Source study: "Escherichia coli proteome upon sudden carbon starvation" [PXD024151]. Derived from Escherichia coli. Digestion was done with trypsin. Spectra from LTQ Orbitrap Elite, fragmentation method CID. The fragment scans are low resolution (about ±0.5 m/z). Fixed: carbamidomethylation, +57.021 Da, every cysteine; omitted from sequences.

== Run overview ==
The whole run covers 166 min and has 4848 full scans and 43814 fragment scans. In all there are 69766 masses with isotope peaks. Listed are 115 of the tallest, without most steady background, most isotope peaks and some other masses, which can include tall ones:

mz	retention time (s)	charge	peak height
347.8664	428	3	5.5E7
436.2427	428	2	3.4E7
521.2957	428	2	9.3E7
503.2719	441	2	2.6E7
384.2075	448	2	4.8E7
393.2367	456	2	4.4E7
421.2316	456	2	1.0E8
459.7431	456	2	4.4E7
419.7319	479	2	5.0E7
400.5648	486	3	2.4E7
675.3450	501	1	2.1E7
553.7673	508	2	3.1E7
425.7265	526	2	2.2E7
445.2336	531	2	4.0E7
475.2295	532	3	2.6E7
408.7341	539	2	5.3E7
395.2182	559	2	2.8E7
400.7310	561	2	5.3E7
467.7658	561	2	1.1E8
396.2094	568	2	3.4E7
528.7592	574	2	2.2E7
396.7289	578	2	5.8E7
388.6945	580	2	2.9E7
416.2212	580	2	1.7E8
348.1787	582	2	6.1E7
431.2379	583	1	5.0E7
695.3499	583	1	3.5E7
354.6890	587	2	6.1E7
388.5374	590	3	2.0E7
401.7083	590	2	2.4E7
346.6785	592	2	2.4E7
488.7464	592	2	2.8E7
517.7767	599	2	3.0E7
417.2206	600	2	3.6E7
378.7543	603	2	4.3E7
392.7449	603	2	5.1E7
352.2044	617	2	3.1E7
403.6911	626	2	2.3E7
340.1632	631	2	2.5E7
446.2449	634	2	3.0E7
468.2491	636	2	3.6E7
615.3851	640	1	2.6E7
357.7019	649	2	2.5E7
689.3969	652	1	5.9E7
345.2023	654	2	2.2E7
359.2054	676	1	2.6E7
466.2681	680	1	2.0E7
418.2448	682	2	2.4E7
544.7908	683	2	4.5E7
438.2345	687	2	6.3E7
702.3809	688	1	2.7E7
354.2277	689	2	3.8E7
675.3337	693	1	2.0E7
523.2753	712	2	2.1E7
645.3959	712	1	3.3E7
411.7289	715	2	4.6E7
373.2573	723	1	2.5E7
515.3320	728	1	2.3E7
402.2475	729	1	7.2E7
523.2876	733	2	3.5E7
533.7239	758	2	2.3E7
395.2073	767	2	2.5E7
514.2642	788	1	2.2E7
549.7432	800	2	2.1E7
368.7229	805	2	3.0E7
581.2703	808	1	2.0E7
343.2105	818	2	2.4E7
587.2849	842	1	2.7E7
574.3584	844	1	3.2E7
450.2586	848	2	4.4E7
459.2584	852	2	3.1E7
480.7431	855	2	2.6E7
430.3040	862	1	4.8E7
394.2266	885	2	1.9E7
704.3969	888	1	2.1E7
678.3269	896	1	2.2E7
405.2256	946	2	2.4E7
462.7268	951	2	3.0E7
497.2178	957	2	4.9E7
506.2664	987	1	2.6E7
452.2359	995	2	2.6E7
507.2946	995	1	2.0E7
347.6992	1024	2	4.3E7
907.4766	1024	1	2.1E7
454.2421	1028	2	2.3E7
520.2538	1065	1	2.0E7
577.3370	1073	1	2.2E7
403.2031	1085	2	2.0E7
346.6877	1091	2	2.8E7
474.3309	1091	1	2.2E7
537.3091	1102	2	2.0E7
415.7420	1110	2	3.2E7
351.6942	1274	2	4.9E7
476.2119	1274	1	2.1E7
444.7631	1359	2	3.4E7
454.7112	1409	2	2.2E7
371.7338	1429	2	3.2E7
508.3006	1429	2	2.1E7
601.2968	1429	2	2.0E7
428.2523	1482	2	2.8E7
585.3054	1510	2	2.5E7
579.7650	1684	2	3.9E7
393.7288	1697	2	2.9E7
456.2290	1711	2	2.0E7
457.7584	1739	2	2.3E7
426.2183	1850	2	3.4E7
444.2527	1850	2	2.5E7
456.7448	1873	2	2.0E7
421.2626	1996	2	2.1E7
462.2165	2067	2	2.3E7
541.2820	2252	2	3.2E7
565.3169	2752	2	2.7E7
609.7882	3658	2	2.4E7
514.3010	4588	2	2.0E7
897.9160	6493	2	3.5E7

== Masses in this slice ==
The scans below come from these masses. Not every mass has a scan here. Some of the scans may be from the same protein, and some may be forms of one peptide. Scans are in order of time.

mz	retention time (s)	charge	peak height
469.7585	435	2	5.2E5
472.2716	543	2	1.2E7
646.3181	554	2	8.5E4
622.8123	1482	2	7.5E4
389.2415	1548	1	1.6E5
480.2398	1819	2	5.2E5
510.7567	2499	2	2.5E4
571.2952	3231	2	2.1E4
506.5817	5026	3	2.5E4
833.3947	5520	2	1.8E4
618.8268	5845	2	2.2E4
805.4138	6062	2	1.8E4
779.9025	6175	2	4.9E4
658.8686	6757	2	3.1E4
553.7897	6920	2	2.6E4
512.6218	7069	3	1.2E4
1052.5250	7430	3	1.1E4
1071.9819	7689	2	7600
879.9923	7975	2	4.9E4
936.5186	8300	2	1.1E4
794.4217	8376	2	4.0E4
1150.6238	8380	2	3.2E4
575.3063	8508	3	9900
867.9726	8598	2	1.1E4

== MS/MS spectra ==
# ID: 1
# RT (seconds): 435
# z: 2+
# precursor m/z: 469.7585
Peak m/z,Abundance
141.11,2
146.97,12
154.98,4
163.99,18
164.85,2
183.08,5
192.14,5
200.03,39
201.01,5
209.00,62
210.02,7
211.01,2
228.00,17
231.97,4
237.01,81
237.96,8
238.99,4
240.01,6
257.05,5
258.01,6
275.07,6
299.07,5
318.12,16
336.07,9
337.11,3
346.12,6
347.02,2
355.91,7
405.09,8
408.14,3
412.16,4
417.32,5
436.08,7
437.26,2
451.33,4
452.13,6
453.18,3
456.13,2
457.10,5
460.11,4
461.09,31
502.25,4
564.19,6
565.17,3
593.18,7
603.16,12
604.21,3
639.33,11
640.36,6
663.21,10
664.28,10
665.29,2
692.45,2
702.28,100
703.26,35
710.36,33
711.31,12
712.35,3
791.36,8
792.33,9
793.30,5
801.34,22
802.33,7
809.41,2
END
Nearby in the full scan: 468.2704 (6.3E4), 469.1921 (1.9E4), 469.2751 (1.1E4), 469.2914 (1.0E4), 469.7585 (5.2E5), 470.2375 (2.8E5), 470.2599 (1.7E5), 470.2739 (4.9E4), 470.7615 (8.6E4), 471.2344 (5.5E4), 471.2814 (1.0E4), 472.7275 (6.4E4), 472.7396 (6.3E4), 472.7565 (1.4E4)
Fragment annotation:
146.97  y1 +K
275.07  y2 +Q
346.12  y3 +A
603.16  y5 +EQ
702.28  y6 +V
801.34  y7 +V
237.01  b2 +HV
336.07  b3 +V
593.18  b5 +EQ
664.28  b6 +A
792.33  b7 +Q
257.05  y2-H2O
258.01  y2-NH3
456.13  y4-H2O
457.10  y4-NH3
318.12  b3-H2O
209.00  a2
604.21  y5 isotope
665.29  b6 isotope
703.26  y6 isotope
793.30  b7 isotope
802.33  y7 isotope
Best hit: HVVEQAQK 99%
Protein: HTH-type transcriptional regulatory protein TyrR (tyrR, P07604)

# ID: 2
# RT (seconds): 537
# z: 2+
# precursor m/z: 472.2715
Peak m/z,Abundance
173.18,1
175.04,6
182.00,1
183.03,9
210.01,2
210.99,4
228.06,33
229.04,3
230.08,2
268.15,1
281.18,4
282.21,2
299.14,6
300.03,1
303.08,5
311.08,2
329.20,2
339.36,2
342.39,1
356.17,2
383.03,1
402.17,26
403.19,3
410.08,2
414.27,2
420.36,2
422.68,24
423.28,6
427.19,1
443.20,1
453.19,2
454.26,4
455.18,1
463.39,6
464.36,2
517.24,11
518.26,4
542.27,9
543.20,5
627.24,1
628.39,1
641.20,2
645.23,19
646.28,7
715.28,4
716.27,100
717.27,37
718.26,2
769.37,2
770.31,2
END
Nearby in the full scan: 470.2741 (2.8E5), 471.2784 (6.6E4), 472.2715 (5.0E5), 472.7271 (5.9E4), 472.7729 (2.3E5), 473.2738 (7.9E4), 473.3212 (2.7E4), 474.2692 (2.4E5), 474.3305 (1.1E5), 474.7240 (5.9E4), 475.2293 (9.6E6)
Fragment annotation:
175.04  y1 +R
303.08  y2 +Q
402.17  y3 +V
517.24  y4 +D
645.23  y5 +Q
716.27  y6 +A
422.68  y7++ +K
228.06  b2 +VK
299.14  b3 +A
542.27  b5 +QD
641.20  b6 +V
210.01  b2-H2O
210.99  b2-NH3
281.18  b3-H2O
463.39  p-H2O++
403.19  y3 isotope
518.26  y4 isotope
646.28  y5 isotope
717.27  y6 isotope
Best hit: VKAQDVQR 99%
Protein: Large ribosomal subunit protein bL25 (rplY, P68919)

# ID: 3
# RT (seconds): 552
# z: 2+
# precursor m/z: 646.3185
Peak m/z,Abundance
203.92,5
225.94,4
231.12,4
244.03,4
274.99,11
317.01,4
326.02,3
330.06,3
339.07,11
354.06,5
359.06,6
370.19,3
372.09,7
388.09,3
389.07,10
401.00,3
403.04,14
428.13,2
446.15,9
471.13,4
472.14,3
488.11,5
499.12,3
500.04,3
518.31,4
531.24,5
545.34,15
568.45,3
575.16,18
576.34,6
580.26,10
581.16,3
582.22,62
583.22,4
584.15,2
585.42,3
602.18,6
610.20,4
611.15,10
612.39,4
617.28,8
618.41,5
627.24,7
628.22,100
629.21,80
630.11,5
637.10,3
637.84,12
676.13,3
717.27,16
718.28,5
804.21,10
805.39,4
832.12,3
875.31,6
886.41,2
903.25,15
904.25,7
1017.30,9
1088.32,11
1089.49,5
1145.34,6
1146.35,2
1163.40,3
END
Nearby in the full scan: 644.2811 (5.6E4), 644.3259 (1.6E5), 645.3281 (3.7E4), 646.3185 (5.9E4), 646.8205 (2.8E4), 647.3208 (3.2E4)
Fragment annotation:
203.92  y2 +GK
274.99  y3 +A
389.07  y4 +N
488.11  y5 +V
717.27  y7 +TQ
545.34  y10++ +RTD
359.06  b3 +SDR
575.16  b5 +TD
676.13  b6 +T
804.21  b7 +Q
403.04  b7++
903.25  b8 +V
1017.30  b9 +N
1088.32  b10 +A
1145.34  b11 +G
372.09  y4-NH3
471.13  y5-NH3
875.31  a8
576.34  b5 isotope
718.28  y7 isotope
805.39  b7 isotope
904.25  b8 isotope
1146.35  b11 isotope
Best hit: SDRTDTQVNAGK 99%
Protein: Putative outer membrane porin protein NmpC (nmpC, P21420)

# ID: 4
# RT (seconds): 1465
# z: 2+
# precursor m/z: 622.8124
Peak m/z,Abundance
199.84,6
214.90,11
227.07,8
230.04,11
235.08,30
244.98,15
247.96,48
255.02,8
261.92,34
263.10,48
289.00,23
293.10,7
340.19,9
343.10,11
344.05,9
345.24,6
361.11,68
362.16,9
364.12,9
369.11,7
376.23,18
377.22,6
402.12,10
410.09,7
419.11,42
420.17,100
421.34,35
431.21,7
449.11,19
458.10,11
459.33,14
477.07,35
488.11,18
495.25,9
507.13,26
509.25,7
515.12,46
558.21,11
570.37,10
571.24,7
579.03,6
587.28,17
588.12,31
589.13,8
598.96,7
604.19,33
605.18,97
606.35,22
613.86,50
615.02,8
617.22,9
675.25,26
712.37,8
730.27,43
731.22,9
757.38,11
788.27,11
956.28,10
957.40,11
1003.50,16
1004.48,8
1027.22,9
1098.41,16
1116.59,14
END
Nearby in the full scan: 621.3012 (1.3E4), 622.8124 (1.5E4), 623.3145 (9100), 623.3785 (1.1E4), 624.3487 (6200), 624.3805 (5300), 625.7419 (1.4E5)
Fragment annotation:
289.00  y3 +AAK
515.12  y5 +PE
757.38  y7 +EI
558.21  y10++ +RSD
488.11  b4
617.22  b5 +E
730.27  b6 +I
956.28  b8 +PE
1098.41  b10 +AA
613.86  p-H2O++
731.22  b6 isotope
Best hit: ERSDEIPEAAK 99%
Protein: Met repressor (metJ, P0A8U8)

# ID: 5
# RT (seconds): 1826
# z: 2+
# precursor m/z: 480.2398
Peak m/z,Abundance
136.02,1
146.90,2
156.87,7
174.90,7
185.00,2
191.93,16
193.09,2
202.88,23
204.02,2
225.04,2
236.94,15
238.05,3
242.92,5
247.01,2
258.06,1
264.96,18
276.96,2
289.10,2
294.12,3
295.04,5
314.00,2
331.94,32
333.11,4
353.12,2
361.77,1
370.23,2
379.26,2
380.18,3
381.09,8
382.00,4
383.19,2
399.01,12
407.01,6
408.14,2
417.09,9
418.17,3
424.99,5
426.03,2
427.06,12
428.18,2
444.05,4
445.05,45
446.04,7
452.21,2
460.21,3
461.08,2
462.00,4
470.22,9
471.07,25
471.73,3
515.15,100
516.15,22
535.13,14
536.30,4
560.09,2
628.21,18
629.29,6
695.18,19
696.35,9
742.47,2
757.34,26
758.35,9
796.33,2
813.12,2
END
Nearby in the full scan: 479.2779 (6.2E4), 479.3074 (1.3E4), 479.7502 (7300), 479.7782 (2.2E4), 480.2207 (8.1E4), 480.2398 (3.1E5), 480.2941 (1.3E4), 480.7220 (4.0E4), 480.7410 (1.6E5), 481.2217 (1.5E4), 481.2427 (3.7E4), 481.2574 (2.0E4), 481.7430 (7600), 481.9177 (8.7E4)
Against scan 4, the neutral mass is about 285.15 Da lighter. Shared peaks include scan 4's y3, y5 and y7. Shifted by that mass: that scan's b4 to 202.88 (b2 here), b5 to 331.94 (b3 here), b6 to 445.05 (b4 here).
Fragment annotation:
289.10  y3 +AAK
515.15  y5 +PE
628.21  y6 +I
757.34  y7 +E
202.88  b2 +SD
331.94  b3 +E
445.05  b4 +I
185.00  b2-H2O
314.00  b3-H2O
427.06  b4-H2O
174.90  a2
417.09  a4
471.07  p-H2O++
428.18  b4-H2O isotope
446.04  b4 isotope
516.15  y5 isotope
629.29  y6 isotope
758.35  y7 isotope
Best hit: SDEIPEAAK 99%
Protein: Met repressor (metJ, P0A8U8)

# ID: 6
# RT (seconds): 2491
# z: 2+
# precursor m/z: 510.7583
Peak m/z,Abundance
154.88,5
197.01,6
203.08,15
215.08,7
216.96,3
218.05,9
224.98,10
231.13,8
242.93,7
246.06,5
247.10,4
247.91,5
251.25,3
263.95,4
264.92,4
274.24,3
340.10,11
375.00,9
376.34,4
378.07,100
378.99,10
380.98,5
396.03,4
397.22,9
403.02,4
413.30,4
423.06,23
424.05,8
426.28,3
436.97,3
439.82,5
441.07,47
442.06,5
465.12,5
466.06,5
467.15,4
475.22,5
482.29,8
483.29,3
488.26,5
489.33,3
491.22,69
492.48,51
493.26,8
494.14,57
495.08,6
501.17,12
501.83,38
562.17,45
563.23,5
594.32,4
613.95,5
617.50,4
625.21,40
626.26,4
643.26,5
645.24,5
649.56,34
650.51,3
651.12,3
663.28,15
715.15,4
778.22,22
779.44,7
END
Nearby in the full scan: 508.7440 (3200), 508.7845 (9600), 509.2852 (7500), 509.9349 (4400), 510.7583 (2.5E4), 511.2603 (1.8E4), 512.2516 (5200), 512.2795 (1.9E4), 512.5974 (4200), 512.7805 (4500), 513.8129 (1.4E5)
Fragment annotation:
218.05  y2 +AK
378.07  y3 +C
491.22  y4 +I
562.17  y5 +A
663.28  y6 +T
778.22  y7 +D
643.26  b6
645.24  y6-H2O
224.98  b2-H2O
340.10  b3-H2O
441.07  b4-H2O
625.21  b6-H2O
215.08  a2
501.83  p-H2O++
378.99  y3 isotope
442.06  b4-H2O isotope
563.23  y5 isotope
626.26  b6-H2O isotope
Best hit: EIDTAICAK 99%
Protein: Putative lipoprotein AcfD homolog (yghJ, P0CK95)

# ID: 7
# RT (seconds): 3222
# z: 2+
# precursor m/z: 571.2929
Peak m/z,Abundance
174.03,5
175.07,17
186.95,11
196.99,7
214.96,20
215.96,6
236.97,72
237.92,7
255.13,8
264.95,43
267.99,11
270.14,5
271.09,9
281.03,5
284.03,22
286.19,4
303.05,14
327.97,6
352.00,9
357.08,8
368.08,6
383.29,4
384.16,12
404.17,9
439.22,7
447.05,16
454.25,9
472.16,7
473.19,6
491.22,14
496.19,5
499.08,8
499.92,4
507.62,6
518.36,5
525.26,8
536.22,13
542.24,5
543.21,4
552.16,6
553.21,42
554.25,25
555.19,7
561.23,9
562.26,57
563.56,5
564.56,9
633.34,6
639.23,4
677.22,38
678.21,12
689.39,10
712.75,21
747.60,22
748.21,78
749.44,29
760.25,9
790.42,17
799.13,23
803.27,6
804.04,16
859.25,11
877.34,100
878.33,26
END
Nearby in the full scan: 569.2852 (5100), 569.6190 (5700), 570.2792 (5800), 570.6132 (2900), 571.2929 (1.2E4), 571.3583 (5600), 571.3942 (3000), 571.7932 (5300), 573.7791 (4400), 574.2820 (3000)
Fragment annotation:
404.17  y4
491.22  y5 +S
677.22  y7 +DA
790.42  y8 +L
877.34  y9 +S
439.22  y9++
264.95  b2 +TY
352.00  b3 +S
447.05  b4-H2O
633.34  b6-H2O
236.97  a2
552.16  a5
678.21  y7 isotope
Best hit: TYSLDASGTVK 99%
Protein: Putative lipoprotein AcfD homolog (yghJ, P0CK95)

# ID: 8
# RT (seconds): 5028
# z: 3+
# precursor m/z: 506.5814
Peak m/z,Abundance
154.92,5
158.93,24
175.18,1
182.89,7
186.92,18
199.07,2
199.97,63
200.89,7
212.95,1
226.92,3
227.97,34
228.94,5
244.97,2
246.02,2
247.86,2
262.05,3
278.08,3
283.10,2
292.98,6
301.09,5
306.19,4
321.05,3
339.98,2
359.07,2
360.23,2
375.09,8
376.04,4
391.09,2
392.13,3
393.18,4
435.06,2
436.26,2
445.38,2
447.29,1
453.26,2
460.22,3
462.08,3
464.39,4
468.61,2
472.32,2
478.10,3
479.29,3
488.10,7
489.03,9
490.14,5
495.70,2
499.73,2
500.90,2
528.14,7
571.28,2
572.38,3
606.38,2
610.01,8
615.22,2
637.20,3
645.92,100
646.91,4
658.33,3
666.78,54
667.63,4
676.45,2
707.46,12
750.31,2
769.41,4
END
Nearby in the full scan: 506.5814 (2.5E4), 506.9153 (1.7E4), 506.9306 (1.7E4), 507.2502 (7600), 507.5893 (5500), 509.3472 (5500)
Fragment annotation:
278.08  y2 +MK
676.45  y6
645.92  y11++
227.97  b2 +NI
375.09  b3 +F
199.97  a2
Best hit: NIFQSDHPVAMMK 90%
Protein: 3-hydroxy-5-phosphonooxypentane-2,4-dione thiolase (lsrF, P76143)

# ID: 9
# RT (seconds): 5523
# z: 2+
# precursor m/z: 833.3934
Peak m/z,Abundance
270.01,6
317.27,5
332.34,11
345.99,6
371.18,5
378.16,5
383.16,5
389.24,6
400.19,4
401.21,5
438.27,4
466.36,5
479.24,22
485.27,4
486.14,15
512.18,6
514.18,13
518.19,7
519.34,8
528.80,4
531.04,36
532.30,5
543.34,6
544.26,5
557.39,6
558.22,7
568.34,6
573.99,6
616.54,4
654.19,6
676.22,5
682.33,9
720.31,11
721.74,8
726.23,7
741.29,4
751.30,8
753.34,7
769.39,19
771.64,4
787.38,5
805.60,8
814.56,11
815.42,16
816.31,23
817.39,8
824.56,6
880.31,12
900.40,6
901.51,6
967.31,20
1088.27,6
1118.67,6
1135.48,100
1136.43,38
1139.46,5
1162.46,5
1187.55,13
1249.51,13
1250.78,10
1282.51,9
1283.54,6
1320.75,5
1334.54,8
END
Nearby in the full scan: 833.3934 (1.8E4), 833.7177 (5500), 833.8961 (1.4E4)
Fragment annotation:
479.24  y4
720.31  y6 +QL
880.31  y7 +C
967.31  y8 +S
1135.48  y10 +PA
568.34  y10++
1249.51  y11 +N
726.23  y13++ +MA
345.99  b3 +VDM
531.04  b5 +AN
1187.55  b11
1334.54  b12 +F
514.18  b5-NH3
682.33  b7-NH3
769.39  b8-NH3
389.24  a4
1136.43  y10 isotope
Best hit: VDMANPASCQLFGQK 99%
Protein: HTH-type transcriptional regulatory protein TyrR (tyrR, P07604)

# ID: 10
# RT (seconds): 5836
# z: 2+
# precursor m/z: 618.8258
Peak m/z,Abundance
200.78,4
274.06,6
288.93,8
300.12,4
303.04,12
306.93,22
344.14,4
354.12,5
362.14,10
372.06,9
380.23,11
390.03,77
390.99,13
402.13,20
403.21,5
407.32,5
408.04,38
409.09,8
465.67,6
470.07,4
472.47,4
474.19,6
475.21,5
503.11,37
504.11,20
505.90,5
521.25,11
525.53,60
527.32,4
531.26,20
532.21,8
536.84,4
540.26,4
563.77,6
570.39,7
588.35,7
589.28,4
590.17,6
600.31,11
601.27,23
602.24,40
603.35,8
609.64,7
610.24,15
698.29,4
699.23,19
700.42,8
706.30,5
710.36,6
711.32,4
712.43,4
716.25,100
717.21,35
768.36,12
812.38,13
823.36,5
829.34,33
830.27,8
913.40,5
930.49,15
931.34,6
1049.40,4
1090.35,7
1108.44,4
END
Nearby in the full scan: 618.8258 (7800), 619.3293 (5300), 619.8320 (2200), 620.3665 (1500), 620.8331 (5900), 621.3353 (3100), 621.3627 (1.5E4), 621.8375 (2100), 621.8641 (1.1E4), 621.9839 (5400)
Fragment annotation:
303.04  y2 +RK
402.13  y3 +V
531.26  y4 +E
602.24  y5 +A
716.25  y6 +N
829.34  y7 +I
930.49  y8 +T
465.67  y8++
306.93  b2 +[Formyl]-MF
408.04  b3 +T
521.25  b4 +I
706.30  b6 +NA
1090.35  b9 +EVR
698.29  y6-H2O
699.23  y6-NH3
812.38  y7-NH3
913.40  y8-NH3
288.93  b2-H2O
390.03  b3-H2O
503.11  b4-H2O
390.99  b3-H2O isotope
403.21  y3 isotope
409.09  b3 isotope
532.21  y4 isotope
603.35  y5 isotope
700.42  y6-NH3 isotope
717.21  y6 isotope
830.27  y7 isotope
931.34  y8 isotope
Best hit: [Formyl]-MFTINAEVRK 90%
Protein: Large ribosomal subunit protein bL25 (rplY, P68919)

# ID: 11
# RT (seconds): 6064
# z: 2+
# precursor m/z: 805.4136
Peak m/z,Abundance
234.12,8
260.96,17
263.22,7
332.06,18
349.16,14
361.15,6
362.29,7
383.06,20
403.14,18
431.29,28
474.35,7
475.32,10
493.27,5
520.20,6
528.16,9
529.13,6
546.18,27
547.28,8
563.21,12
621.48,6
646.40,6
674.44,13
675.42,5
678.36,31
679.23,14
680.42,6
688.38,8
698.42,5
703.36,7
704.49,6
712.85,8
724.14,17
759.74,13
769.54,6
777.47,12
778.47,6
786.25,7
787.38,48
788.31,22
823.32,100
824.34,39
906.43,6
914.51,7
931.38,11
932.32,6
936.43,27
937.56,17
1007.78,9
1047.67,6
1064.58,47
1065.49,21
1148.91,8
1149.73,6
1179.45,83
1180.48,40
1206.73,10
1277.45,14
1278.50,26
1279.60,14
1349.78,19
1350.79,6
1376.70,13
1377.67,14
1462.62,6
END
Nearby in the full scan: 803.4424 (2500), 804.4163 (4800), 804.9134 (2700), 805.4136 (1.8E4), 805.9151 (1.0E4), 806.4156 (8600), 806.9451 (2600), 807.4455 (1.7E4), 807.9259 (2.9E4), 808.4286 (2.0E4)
Fragment annotation:
234.12  y2 +SK
349.16  y3 +D
563.21  y5 +TI
823.32  y7 +PY
936.43  y8 +L
1064.58  y10 +GA
1179.45  y11 +D
1278.50  y12 +V
1349.78  y13 +A
724.14  y14++ +P
260.96  b2 +YP
332.06  b3 +A
431.29  b4 +V
546.18  b5 +D
674.44  b7 +GA
787.38  b8 +L
1376.70  b13
528.16  b5-H2O
403.14  a4
646.40  a7
547.28  b5 isotope
788.31  b8 isotope
824.34  y7 isotope
937.56  y8 isotope
1065.49  y10 isotope
1180.48  y11 isotope
1279.60  y12 isotope
1350.79  y13 isotope
Best hit: YPAVDGALPYTIDSK 99%
Protein: Putative lipoprotein AcfD homolog (yghJ, P0CK95)

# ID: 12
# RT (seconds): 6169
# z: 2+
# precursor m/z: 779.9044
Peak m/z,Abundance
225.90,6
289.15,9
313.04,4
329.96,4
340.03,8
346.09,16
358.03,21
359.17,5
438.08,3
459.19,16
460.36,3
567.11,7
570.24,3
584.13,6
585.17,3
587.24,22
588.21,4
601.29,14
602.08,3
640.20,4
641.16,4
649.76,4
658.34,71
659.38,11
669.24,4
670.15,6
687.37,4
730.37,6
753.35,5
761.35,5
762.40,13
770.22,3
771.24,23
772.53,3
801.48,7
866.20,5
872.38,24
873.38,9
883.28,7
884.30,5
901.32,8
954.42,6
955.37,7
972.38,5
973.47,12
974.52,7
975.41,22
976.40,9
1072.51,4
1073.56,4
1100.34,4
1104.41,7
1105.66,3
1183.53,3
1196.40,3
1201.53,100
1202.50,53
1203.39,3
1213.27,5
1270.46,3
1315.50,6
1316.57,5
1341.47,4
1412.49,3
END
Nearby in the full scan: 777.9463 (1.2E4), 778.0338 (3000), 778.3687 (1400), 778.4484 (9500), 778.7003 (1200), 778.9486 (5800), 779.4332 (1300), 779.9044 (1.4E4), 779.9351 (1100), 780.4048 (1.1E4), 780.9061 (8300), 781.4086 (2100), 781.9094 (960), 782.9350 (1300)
Fragment annotation:
289.15  y2 +NR
346.09  y3 +G
973.47  y8
1072.51  y9 +V
1201.53  y10 +E
601.29  y10++
358.03  b3 +IIM
1270.46  b11
955.37  y8-H2O
1183.53  y10-H2O
1315.50  y11-NH3
459.19  a4
359.17  b3 isotope
974.52  y8 isotope
1202.50  y10 isotope
1316.57  y11-NH3 isotope
Best hit: IIMEVLEQQEGNR 90%
Protein: Regulatory protein AtoC (atoC, Q06065)

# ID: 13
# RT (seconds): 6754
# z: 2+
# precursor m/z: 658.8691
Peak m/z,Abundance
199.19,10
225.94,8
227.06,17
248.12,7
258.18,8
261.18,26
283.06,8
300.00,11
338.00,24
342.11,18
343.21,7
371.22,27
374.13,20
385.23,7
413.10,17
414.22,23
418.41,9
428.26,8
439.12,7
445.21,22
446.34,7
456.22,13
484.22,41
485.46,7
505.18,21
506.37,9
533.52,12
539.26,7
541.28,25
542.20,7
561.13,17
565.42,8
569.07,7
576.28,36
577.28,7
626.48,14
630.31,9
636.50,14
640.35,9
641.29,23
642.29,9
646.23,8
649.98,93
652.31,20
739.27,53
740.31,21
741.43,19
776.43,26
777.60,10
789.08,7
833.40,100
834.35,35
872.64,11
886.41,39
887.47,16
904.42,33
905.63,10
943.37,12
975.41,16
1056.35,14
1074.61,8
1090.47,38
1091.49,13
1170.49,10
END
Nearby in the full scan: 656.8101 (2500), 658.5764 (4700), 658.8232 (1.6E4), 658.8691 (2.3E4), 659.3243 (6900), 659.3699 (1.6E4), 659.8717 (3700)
Fragment annotation:
261.18  y2 +NK
374.13  y3 +L
445.21  y4 +A
576.28  y5 +M
776.43  y7 +LS
833.40  y8 +G
904.42  y9 +A
975.41  y10 +A
1090.47  y11 +D
227.06  b2 +LL
342.11  b3 +D
413.10  b4 +A
484.22  b5 +A
541.28  b6 +G
943.37  b10
1170.49  b12 +LN
428.26  y4-NH3
646.23  y6-NH3
199.19  a2
385.23  a4
456.22  a5
649.98  p-H2O++
446.34  y4 isotope
542.20  b6 isotope
577.28  y5 isotope
777.60  y7 isotope
834.35  y8 isotope
1091.49  y11 isotope
Best hit: LLDAAGLSMALNK 99%
Protein: Putative lipoprotein AcfD homolog (yghJ, P0CK95)

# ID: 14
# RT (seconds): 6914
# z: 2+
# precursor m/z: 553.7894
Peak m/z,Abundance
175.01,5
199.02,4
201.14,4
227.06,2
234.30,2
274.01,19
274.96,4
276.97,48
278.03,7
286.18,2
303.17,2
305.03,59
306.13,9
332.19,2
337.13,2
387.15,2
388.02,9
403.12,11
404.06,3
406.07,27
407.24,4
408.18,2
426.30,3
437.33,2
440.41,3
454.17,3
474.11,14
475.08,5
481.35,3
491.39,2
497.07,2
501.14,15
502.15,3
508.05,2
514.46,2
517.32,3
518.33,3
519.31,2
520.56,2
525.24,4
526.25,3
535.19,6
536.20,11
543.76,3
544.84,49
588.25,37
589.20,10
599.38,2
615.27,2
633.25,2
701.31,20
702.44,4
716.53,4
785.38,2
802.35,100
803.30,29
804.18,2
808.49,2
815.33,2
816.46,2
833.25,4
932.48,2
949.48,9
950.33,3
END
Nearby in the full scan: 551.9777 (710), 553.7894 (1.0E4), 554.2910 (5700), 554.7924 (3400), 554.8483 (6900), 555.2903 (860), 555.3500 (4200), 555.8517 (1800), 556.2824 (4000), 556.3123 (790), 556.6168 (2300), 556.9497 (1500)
Fragment annotation:
175.01  y1 +R
274.01  y2 +V
403.12  y3 +E
474.11  y4 +A
588.25  y5 +N
701.31  y6 +I
802.35  y7 +T
949.48  y8 +F
305.03  b2 +[Delta:H(2)C(2)]-MF
406.07  b3 +T
633.25  b5 +IN
833.25  b7 +AE
388.02  b3-H2O
501.14  b4-H2O
615.27  b5-H2O
276.97  a2
544.84  p-H2O++
404.06  y3 isotope
407.24  b3 isotope
475.08  y4 isotope
502.15  b4-H2O isotope
589.20  y5 isotope
702.44  y6 isotope
803.30  y7 isotope
950.33  y8 isotope
Best hit: [Delta:H(2)C(2)]-MFTINAEVR 85%; or something unlisted 15%
Protein: Large ribosomal subunit protein bL25 (rplY, P68919)

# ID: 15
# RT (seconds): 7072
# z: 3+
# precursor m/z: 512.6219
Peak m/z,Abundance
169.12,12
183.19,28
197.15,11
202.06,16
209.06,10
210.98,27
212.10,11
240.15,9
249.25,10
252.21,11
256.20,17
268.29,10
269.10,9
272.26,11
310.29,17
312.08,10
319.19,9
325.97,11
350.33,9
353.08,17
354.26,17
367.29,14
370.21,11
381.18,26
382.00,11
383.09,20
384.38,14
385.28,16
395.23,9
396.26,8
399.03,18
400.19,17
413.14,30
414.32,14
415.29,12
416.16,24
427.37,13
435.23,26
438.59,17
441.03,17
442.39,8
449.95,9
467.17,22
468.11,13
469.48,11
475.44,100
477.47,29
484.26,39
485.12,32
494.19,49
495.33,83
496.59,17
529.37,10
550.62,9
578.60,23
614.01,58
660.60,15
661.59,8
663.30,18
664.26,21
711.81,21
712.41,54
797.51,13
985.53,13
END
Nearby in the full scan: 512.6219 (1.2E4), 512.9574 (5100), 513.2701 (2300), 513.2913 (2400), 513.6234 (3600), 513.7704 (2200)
Fragment annotation: -
Best hit: no reliable match

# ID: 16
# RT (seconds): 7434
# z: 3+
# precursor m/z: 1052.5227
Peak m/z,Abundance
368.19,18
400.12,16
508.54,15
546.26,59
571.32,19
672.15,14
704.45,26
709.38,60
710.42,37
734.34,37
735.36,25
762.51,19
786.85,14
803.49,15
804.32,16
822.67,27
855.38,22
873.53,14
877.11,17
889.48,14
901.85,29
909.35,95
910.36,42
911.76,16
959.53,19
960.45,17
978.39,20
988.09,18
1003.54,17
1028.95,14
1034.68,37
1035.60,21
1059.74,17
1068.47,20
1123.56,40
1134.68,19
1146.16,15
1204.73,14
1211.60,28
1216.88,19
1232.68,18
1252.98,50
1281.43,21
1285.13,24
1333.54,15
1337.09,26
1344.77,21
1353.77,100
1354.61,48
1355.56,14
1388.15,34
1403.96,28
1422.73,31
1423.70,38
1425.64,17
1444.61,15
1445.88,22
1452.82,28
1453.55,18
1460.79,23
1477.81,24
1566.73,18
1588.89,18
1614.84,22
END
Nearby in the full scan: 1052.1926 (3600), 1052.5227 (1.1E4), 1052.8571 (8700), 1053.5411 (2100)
Fragment annotation:
546.26  y5
709.38  y6 +Y
822.67  y7 +L
909.35  y8 +S
1123.56  y10 +TI
1252.98  y11 +E
1353.77  y12 +T
1452.82  y13 +V
877.11  y16++ +GQN[Deamidated]
1134.68  y21++
1211.60  y23++ +PG
571.32  b5
734.34  b6 +Y
959.53  b9 +PGA
1460.79  b14
1588.89  b15 +Q
901.85  b17++ +N[Deamidated]V
1445.88  b27-H2O++
803.49  a7
910.36  y8 isotope
1354.61  y12 isotope
Best hit: VDVEKYPGAVSEEGQN[Deamidated]VTETISLYSNPTK 40%; or VDVEKYPGAVSEEGQ[Deamidated]NVTETISLYSNPTK 30%; or VDVEKYPGAVSEEGQNVTETISLYSNPTK picked at isotope +1 25%
Protein: Putative lipoprotein AcfD homolog (yghJ, P0CK95)

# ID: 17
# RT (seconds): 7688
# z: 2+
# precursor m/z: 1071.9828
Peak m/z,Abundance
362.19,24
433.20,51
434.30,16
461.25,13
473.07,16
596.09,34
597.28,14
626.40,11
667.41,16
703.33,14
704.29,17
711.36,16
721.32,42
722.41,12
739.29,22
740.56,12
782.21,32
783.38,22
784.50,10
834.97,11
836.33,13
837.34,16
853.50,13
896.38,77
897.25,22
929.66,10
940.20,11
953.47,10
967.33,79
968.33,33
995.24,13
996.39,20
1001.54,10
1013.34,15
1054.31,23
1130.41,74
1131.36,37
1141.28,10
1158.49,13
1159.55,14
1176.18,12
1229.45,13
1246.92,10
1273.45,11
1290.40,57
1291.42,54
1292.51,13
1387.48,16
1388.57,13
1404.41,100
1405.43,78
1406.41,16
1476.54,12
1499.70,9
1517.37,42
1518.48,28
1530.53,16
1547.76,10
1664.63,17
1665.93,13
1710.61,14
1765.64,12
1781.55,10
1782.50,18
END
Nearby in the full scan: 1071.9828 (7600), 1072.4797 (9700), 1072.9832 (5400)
Fragment annotation:
362.19  y4
433.20  y5 +A
596.09  y6 +Y
667.41  y7 +A
782.21  y8 +D
896.38  y9 +N
967.33  y10 +A
1130.41  y11 +Y
1290.40  y12 +C
1404.41  y13 +N
1517.37  y14 +L
1664.63  y15 +F
626.40  b5
739.29  b6 +L
853.50  b7 +N
1013.34  b8 +C
1476.54  b12
1547.76  b13 +A
1710.61  b14 +Y
1781.55  b15 +A
1273.45  y12-NH3
1387.48  y13-NH3
461.25  b4-H2O
721.32  b6-H2O
836.33  b7-NH3
995.24  b8-H2O
996.39  b8-NH3
1158.49  b9-H2O
1229.45  b10-H2O
1530.53  b13-NH3
711.36  a6
434.30  y5 isotope
597.28  y6 isotope
722.41  b6-H2O isotope
897.25  y9 isotope
968.33  y10 isotope
1131.36  y11 isotope
1291.42  y12 isotope
1388.57  y13-NH3 isotope
1405.43  y13 isotope
1518.48  y14 isotope
Best hit: TFTEFLNCYANDAYAGGTK 99%
Protein: Putative lipoprotein AcfD homolog (yghJ, P0CK95)

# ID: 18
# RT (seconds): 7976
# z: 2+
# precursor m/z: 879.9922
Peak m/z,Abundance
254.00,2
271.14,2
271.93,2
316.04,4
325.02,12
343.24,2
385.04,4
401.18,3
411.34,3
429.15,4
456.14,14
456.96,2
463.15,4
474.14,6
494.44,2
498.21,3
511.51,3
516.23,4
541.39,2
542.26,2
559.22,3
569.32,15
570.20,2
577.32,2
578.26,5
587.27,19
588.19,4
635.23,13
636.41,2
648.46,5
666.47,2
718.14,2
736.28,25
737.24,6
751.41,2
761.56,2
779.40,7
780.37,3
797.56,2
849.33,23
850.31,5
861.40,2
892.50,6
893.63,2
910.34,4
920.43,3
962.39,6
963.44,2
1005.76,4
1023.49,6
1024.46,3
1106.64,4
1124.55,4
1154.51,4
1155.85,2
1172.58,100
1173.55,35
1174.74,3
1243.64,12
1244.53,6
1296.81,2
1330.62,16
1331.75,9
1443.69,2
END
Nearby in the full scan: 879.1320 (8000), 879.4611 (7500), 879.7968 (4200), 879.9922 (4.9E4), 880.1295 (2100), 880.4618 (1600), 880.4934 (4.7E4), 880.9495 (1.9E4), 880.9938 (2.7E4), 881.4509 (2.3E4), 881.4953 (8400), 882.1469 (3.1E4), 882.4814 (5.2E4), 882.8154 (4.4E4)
Fragment annotation:
463.15  y5
578.26  y6 +D
635.23  y7 +G
736.28  y8 +T
849.33  y9 +I
962.39  y10 +L
1172.58  y12 +PL
1243.64  y13 +A
1330.62  y14 +S
1443.69  y15 +L
316.04  b3 +LAM
429.15  b4 +L
516.23  b5 +S
587.27  b6 +A
910.34  b9 +PLL
1023.49  b10 +I
1124.55  b11 +T
1154.51  y12-H2O
498.21  b5-H2O
569.32  b6-H2O
779.40  b8-H2O
892.50  b9-H2O
1106.64  b11-H2O
401.18  a4
559.22  a6
588.19  b6 isotope
636.41  y7 isotope
737.24  y8 isotope
850.31  y9 isotope
893.63  b9-H2O isotope
963.44  y10 isotope
1024.46  b10 isotope
1173.55  y12 isotope
1244.53  y13 isotope
1331.75  y14 isotope
Best hit: LAMLSAPLLITGDTGTGK 99%
Protein: HTH-type transcriptional regulatory protein TyrR (tyrR, P07604)

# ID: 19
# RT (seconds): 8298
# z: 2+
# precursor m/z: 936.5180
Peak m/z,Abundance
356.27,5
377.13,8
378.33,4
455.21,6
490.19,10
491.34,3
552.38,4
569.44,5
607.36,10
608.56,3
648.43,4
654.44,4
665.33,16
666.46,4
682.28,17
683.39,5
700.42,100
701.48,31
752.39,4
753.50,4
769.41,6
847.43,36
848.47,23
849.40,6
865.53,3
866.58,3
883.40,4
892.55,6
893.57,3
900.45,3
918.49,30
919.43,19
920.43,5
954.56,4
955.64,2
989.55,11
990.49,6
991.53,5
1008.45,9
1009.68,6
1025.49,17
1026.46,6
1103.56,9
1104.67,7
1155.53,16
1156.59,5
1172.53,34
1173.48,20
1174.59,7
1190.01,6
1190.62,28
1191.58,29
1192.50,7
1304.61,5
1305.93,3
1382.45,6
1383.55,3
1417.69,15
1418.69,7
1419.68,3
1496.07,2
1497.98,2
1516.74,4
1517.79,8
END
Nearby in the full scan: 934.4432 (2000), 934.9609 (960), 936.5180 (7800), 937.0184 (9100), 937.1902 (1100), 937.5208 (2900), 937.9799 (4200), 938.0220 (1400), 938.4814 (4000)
Fragment annotation:
377.13  y3 +MAR
490.19  y4 +L
700.42  y6 +PI
847.43  y7 +F
918.49  y8 +A
989.55  y9 +A
1103.56  y10 +N
1190.62  y11 +S
1417.69  y13 +NI
1516.74  y14 +V
356.27  b4
455.21  b5 +V
682.28  b7 +NI
769.41  b8 +S
883.40  b9 +N
954.56  b10 +A
1025.49  b11 +A
1172.53  b12 +F
900.45  y8-H2O
665.33  b7-NH3
752.39  b8-NH3
865.53  b9-H2O
1008.45  b11-NH3
1155.53  b12-NH3
654.44  a7
491.34  y4 isotope
666.46  b7-NH3 isotope
701.48  y6 isotope
848.47  y7 isotope
919.43  y8 isotope
955.64  b10 isotope
990.49  y9 isotope
1026.46  b11 isotope
1104.67  y10 isotope
1156.59  b12-NH3 isotope
1173.48  b12 isotope
1418.69  y13 isotope
Best hit: GQAVVNISNAAFPILMAR 99%
Protein: Putative lipoprotein AcfD homolog (yghJ, P0CK95)

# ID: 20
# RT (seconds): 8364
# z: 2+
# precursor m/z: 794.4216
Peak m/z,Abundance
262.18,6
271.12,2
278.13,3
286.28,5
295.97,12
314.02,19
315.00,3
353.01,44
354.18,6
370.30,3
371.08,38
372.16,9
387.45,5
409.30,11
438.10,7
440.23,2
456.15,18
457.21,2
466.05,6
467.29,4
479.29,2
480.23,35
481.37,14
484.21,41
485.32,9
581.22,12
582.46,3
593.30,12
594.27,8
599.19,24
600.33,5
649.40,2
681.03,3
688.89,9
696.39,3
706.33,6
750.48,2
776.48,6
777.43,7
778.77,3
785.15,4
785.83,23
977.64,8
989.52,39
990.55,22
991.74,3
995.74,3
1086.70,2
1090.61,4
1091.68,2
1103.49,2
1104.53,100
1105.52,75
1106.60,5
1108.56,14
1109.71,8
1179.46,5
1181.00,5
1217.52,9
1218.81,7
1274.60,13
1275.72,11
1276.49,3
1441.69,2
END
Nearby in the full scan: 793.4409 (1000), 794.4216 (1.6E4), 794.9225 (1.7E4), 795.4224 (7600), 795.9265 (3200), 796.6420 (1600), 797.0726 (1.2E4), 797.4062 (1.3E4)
Fragment annotation: -
Best hit: no reliable match

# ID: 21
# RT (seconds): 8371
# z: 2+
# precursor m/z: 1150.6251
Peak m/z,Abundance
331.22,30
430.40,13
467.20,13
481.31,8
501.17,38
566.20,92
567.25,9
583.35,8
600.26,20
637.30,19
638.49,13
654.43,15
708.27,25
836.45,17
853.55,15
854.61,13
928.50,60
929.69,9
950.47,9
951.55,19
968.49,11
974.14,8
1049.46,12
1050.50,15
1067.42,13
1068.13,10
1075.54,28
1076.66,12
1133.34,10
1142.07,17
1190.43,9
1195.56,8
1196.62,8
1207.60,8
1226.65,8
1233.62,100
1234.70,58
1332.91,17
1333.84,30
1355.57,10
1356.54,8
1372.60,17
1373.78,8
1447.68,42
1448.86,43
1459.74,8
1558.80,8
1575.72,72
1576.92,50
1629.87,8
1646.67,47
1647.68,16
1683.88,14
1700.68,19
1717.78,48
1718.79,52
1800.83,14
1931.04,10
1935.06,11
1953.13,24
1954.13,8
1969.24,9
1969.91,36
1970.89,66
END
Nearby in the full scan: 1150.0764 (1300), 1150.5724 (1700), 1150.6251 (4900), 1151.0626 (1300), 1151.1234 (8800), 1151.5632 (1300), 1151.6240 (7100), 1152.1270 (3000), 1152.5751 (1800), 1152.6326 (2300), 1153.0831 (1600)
Fragment annotation:
331.22  y3 +SPK
501.17  y5 +AV
600.26  y6 +V
928.50  y9 +SQI
1075.54  y10 +F
1233.62  y12 +SA
1447.68  y14 +DV
1575.72  y15 +Q
1646.67  y16 +A
1717.78  y17 +A
1931.04  y19 +NV
583.35  b5
654.43  b6 +A
968.49  b9 +AQD
1067.42  b10 +V
1372.60  b13 +SAF
1459.74  b14 +S
1700.68  b16 +QI
1969.91  b19 +VAV
1558.80  y15-NH3
1629.87  y16-NH3
467.20  b4-NH3
566.20  b5-NH3
637.30  b6-NH3
708.27  b7-NH3
836.45  b8-NH3
950.47  b9-H2O
1049.46  b10-H2O
1050.50  b10-NH3
1355.57  b13-NH3
567.25  b5-NH3 isotope
929.69  y9 isotope
1076.66  y10 isotope
1234.70  y12 isotope
1356.54  b13-NH3 isotope
1373.78  b13 isotope
1448.86  y14 isotope
1576.92  y15 isotope
1647.68  y16 isotope
1718.79  y17 isotope
Best hit: QLQNVAAQDVSAFSQIVAVSPK 99%
Protein: HTH-type transcriptional regulatory protein TyrR (tyrR, P07604)

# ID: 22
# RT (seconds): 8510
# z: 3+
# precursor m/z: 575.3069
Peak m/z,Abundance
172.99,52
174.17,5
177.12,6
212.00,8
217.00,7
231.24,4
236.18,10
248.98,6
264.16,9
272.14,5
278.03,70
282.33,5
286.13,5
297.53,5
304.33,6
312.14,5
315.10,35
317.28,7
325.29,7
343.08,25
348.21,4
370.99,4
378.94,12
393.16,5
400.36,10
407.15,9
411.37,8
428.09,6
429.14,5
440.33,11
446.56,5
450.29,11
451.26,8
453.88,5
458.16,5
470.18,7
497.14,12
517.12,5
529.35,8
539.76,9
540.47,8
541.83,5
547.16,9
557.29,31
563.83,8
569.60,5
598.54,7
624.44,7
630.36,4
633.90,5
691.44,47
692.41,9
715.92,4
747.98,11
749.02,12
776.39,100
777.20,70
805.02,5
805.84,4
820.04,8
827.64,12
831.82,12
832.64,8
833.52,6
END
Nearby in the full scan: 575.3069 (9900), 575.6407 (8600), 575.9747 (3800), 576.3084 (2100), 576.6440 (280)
Fragment annotation:
278.03  y2 +MK
407.15  y3 +E
541.83  y9++
633.90  y11++ +AL
691.44  y12++ +D
747.98  y13++ +L
776.39  y14++ +G
172.99  b2 +AT
343.08  b4 +GL
458.16  b5 +D
630.36  y5-H2O
212.00  b3-H2O
315.10  a4
Best hit: ATGLDALFDATIKEMK 99%
Protein: Phosphopentomutase (deoB, P0A6K8)

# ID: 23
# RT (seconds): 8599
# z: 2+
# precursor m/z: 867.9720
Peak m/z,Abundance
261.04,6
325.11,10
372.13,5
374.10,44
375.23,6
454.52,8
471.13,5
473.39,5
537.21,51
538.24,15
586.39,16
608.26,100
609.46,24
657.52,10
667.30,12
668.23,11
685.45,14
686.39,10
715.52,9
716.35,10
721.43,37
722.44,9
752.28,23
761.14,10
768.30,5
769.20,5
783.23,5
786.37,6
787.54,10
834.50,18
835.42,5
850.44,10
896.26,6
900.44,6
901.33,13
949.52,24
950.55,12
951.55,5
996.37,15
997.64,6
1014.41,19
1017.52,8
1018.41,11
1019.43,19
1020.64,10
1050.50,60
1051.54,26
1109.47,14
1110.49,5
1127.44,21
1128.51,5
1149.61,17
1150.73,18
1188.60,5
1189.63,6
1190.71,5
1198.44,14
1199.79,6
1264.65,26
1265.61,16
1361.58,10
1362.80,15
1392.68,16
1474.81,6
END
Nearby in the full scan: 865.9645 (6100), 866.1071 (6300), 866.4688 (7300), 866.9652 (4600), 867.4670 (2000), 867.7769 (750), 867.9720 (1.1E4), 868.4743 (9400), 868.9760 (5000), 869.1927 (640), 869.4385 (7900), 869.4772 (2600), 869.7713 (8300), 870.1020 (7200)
Fragment annotation:
261.04  y2 +NK
374.10  y3 +L
537.21  y4 +Y
608.26  y5 +A
721.43  y6 +I
834.50  y7 +L
949.52  y8 +D
1050.50  y9 +T
1149.61  y10 +V
1264.65  y11 +D
1392.68  y12 +Q
761.14  y13++ +Q
471.13  b4
586.39  b5 +D
685.45  b6 +V
786.37  b7 +T
901.33  b8 +D
1014.41  b9 +L
1127.44  b10 +I
1198.44  b11 +A
1361.58  b12 +Y
1474.81  b13 +L
325.11  b3-H2O
667.30  b6-H2O
768.30  b7-H2O
769.20  b7-NH3
996.37  b9-H2O
1109.47  b10-H2O
375.23  y3 isotope
538.24  y4 isotope
609.46  y5 isotope
722.44  y6 isotope
835.42  y7 isotope
950.55  y8 isotope
1051.54  y9 isotope
1128.51  b10 isotope
1265.61  y11 isotope
Best hit: LTQQDVTDLIAYLNK 99%
Protein: Putative lipoprotein AcfD homolog (yghJ, P0CK95)

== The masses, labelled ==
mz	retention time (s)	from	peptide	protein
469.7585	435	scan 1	HVVEQAQK	tyrR
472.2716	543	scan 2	VKAQDVQR	rplY
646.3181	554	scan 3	SDRTDTQVNAGK	nmpC
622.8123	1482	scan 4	ERSDEIPEAAK	metJ
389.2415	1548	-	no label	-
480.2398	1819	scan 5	SDEIPEAAK	metJ
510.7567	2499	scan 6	EIDTAICAK	yghJ
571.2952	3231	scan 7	TYSLDASGTVK	yghJ
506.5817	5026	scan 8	NIFQSDHPVAMMK	lsrF
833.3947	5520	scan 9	VDMANPASCQLFGQK	tyrR
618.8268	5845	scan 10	[Formyl]-MFTINAEVRK	rplY
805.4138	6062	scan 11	YPAVDGALPYTIDSK	yghJ
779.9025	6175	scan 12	IIMEVLEQQEGNR	atoC
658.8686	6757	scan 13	LLDAAGLSMALNK	yghJ
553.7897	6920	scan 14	[Delta:H(2)C(2)]-MFTINAEVR	rplY
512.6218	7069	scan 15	no label	-
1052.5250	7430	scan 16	VDVEKYPGAVSEEGQN[Deamidated]VTETISLYSNPTK (modification uncertain)	yghJ
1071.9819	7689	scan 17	TFTEFLNCYANDAYAGGTK	yghJ
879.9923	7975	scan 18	LAMLSAPLLITGDTGTGK	tyrR
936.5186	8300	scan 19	GQAVVNISNAAFPILMAR	yghJ
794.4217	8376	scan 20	no label	-
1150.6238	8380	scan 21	QLQNVAAQDVSAFSQIVAVSPK	tyrR
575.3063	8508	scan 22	ATGLDALFDATIKEMK	deoB
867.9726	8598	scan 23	LTQQDVTDLIAYLNK	yghJ

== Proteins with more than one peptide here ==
- Scans 1, 9, 18 and 21: 4 peptides of HTH-type transcriptional regulatory protein TyrR (tyrR, P07604). These scans cover residues 102-116, 191-212 and 215-240 of its 513 residues.
- Scans 2, 10 and 14: 3 peptides of Large ribosomal subunit protein bL25 (rplY, P68919). These scans cover residues 1-10 and 72-79 of its 94 residues.
- Scans 4 and 5: 2 peptides of Met repressor (metJ, P0A8U8). These scans cover residues 80-90 of its 105 residues.
- Scans 6, 7, 11, 13, 16, 17, 19 and 23: 8 peptides of Putative lipoprotein AcfD homolog (yghJ, P0CK95). These scans cover residues 419-427, 487-504, 705-719, 744-756, 784-798, 976-994, 1049-1077 and 1135-1145 of its 1520 residues.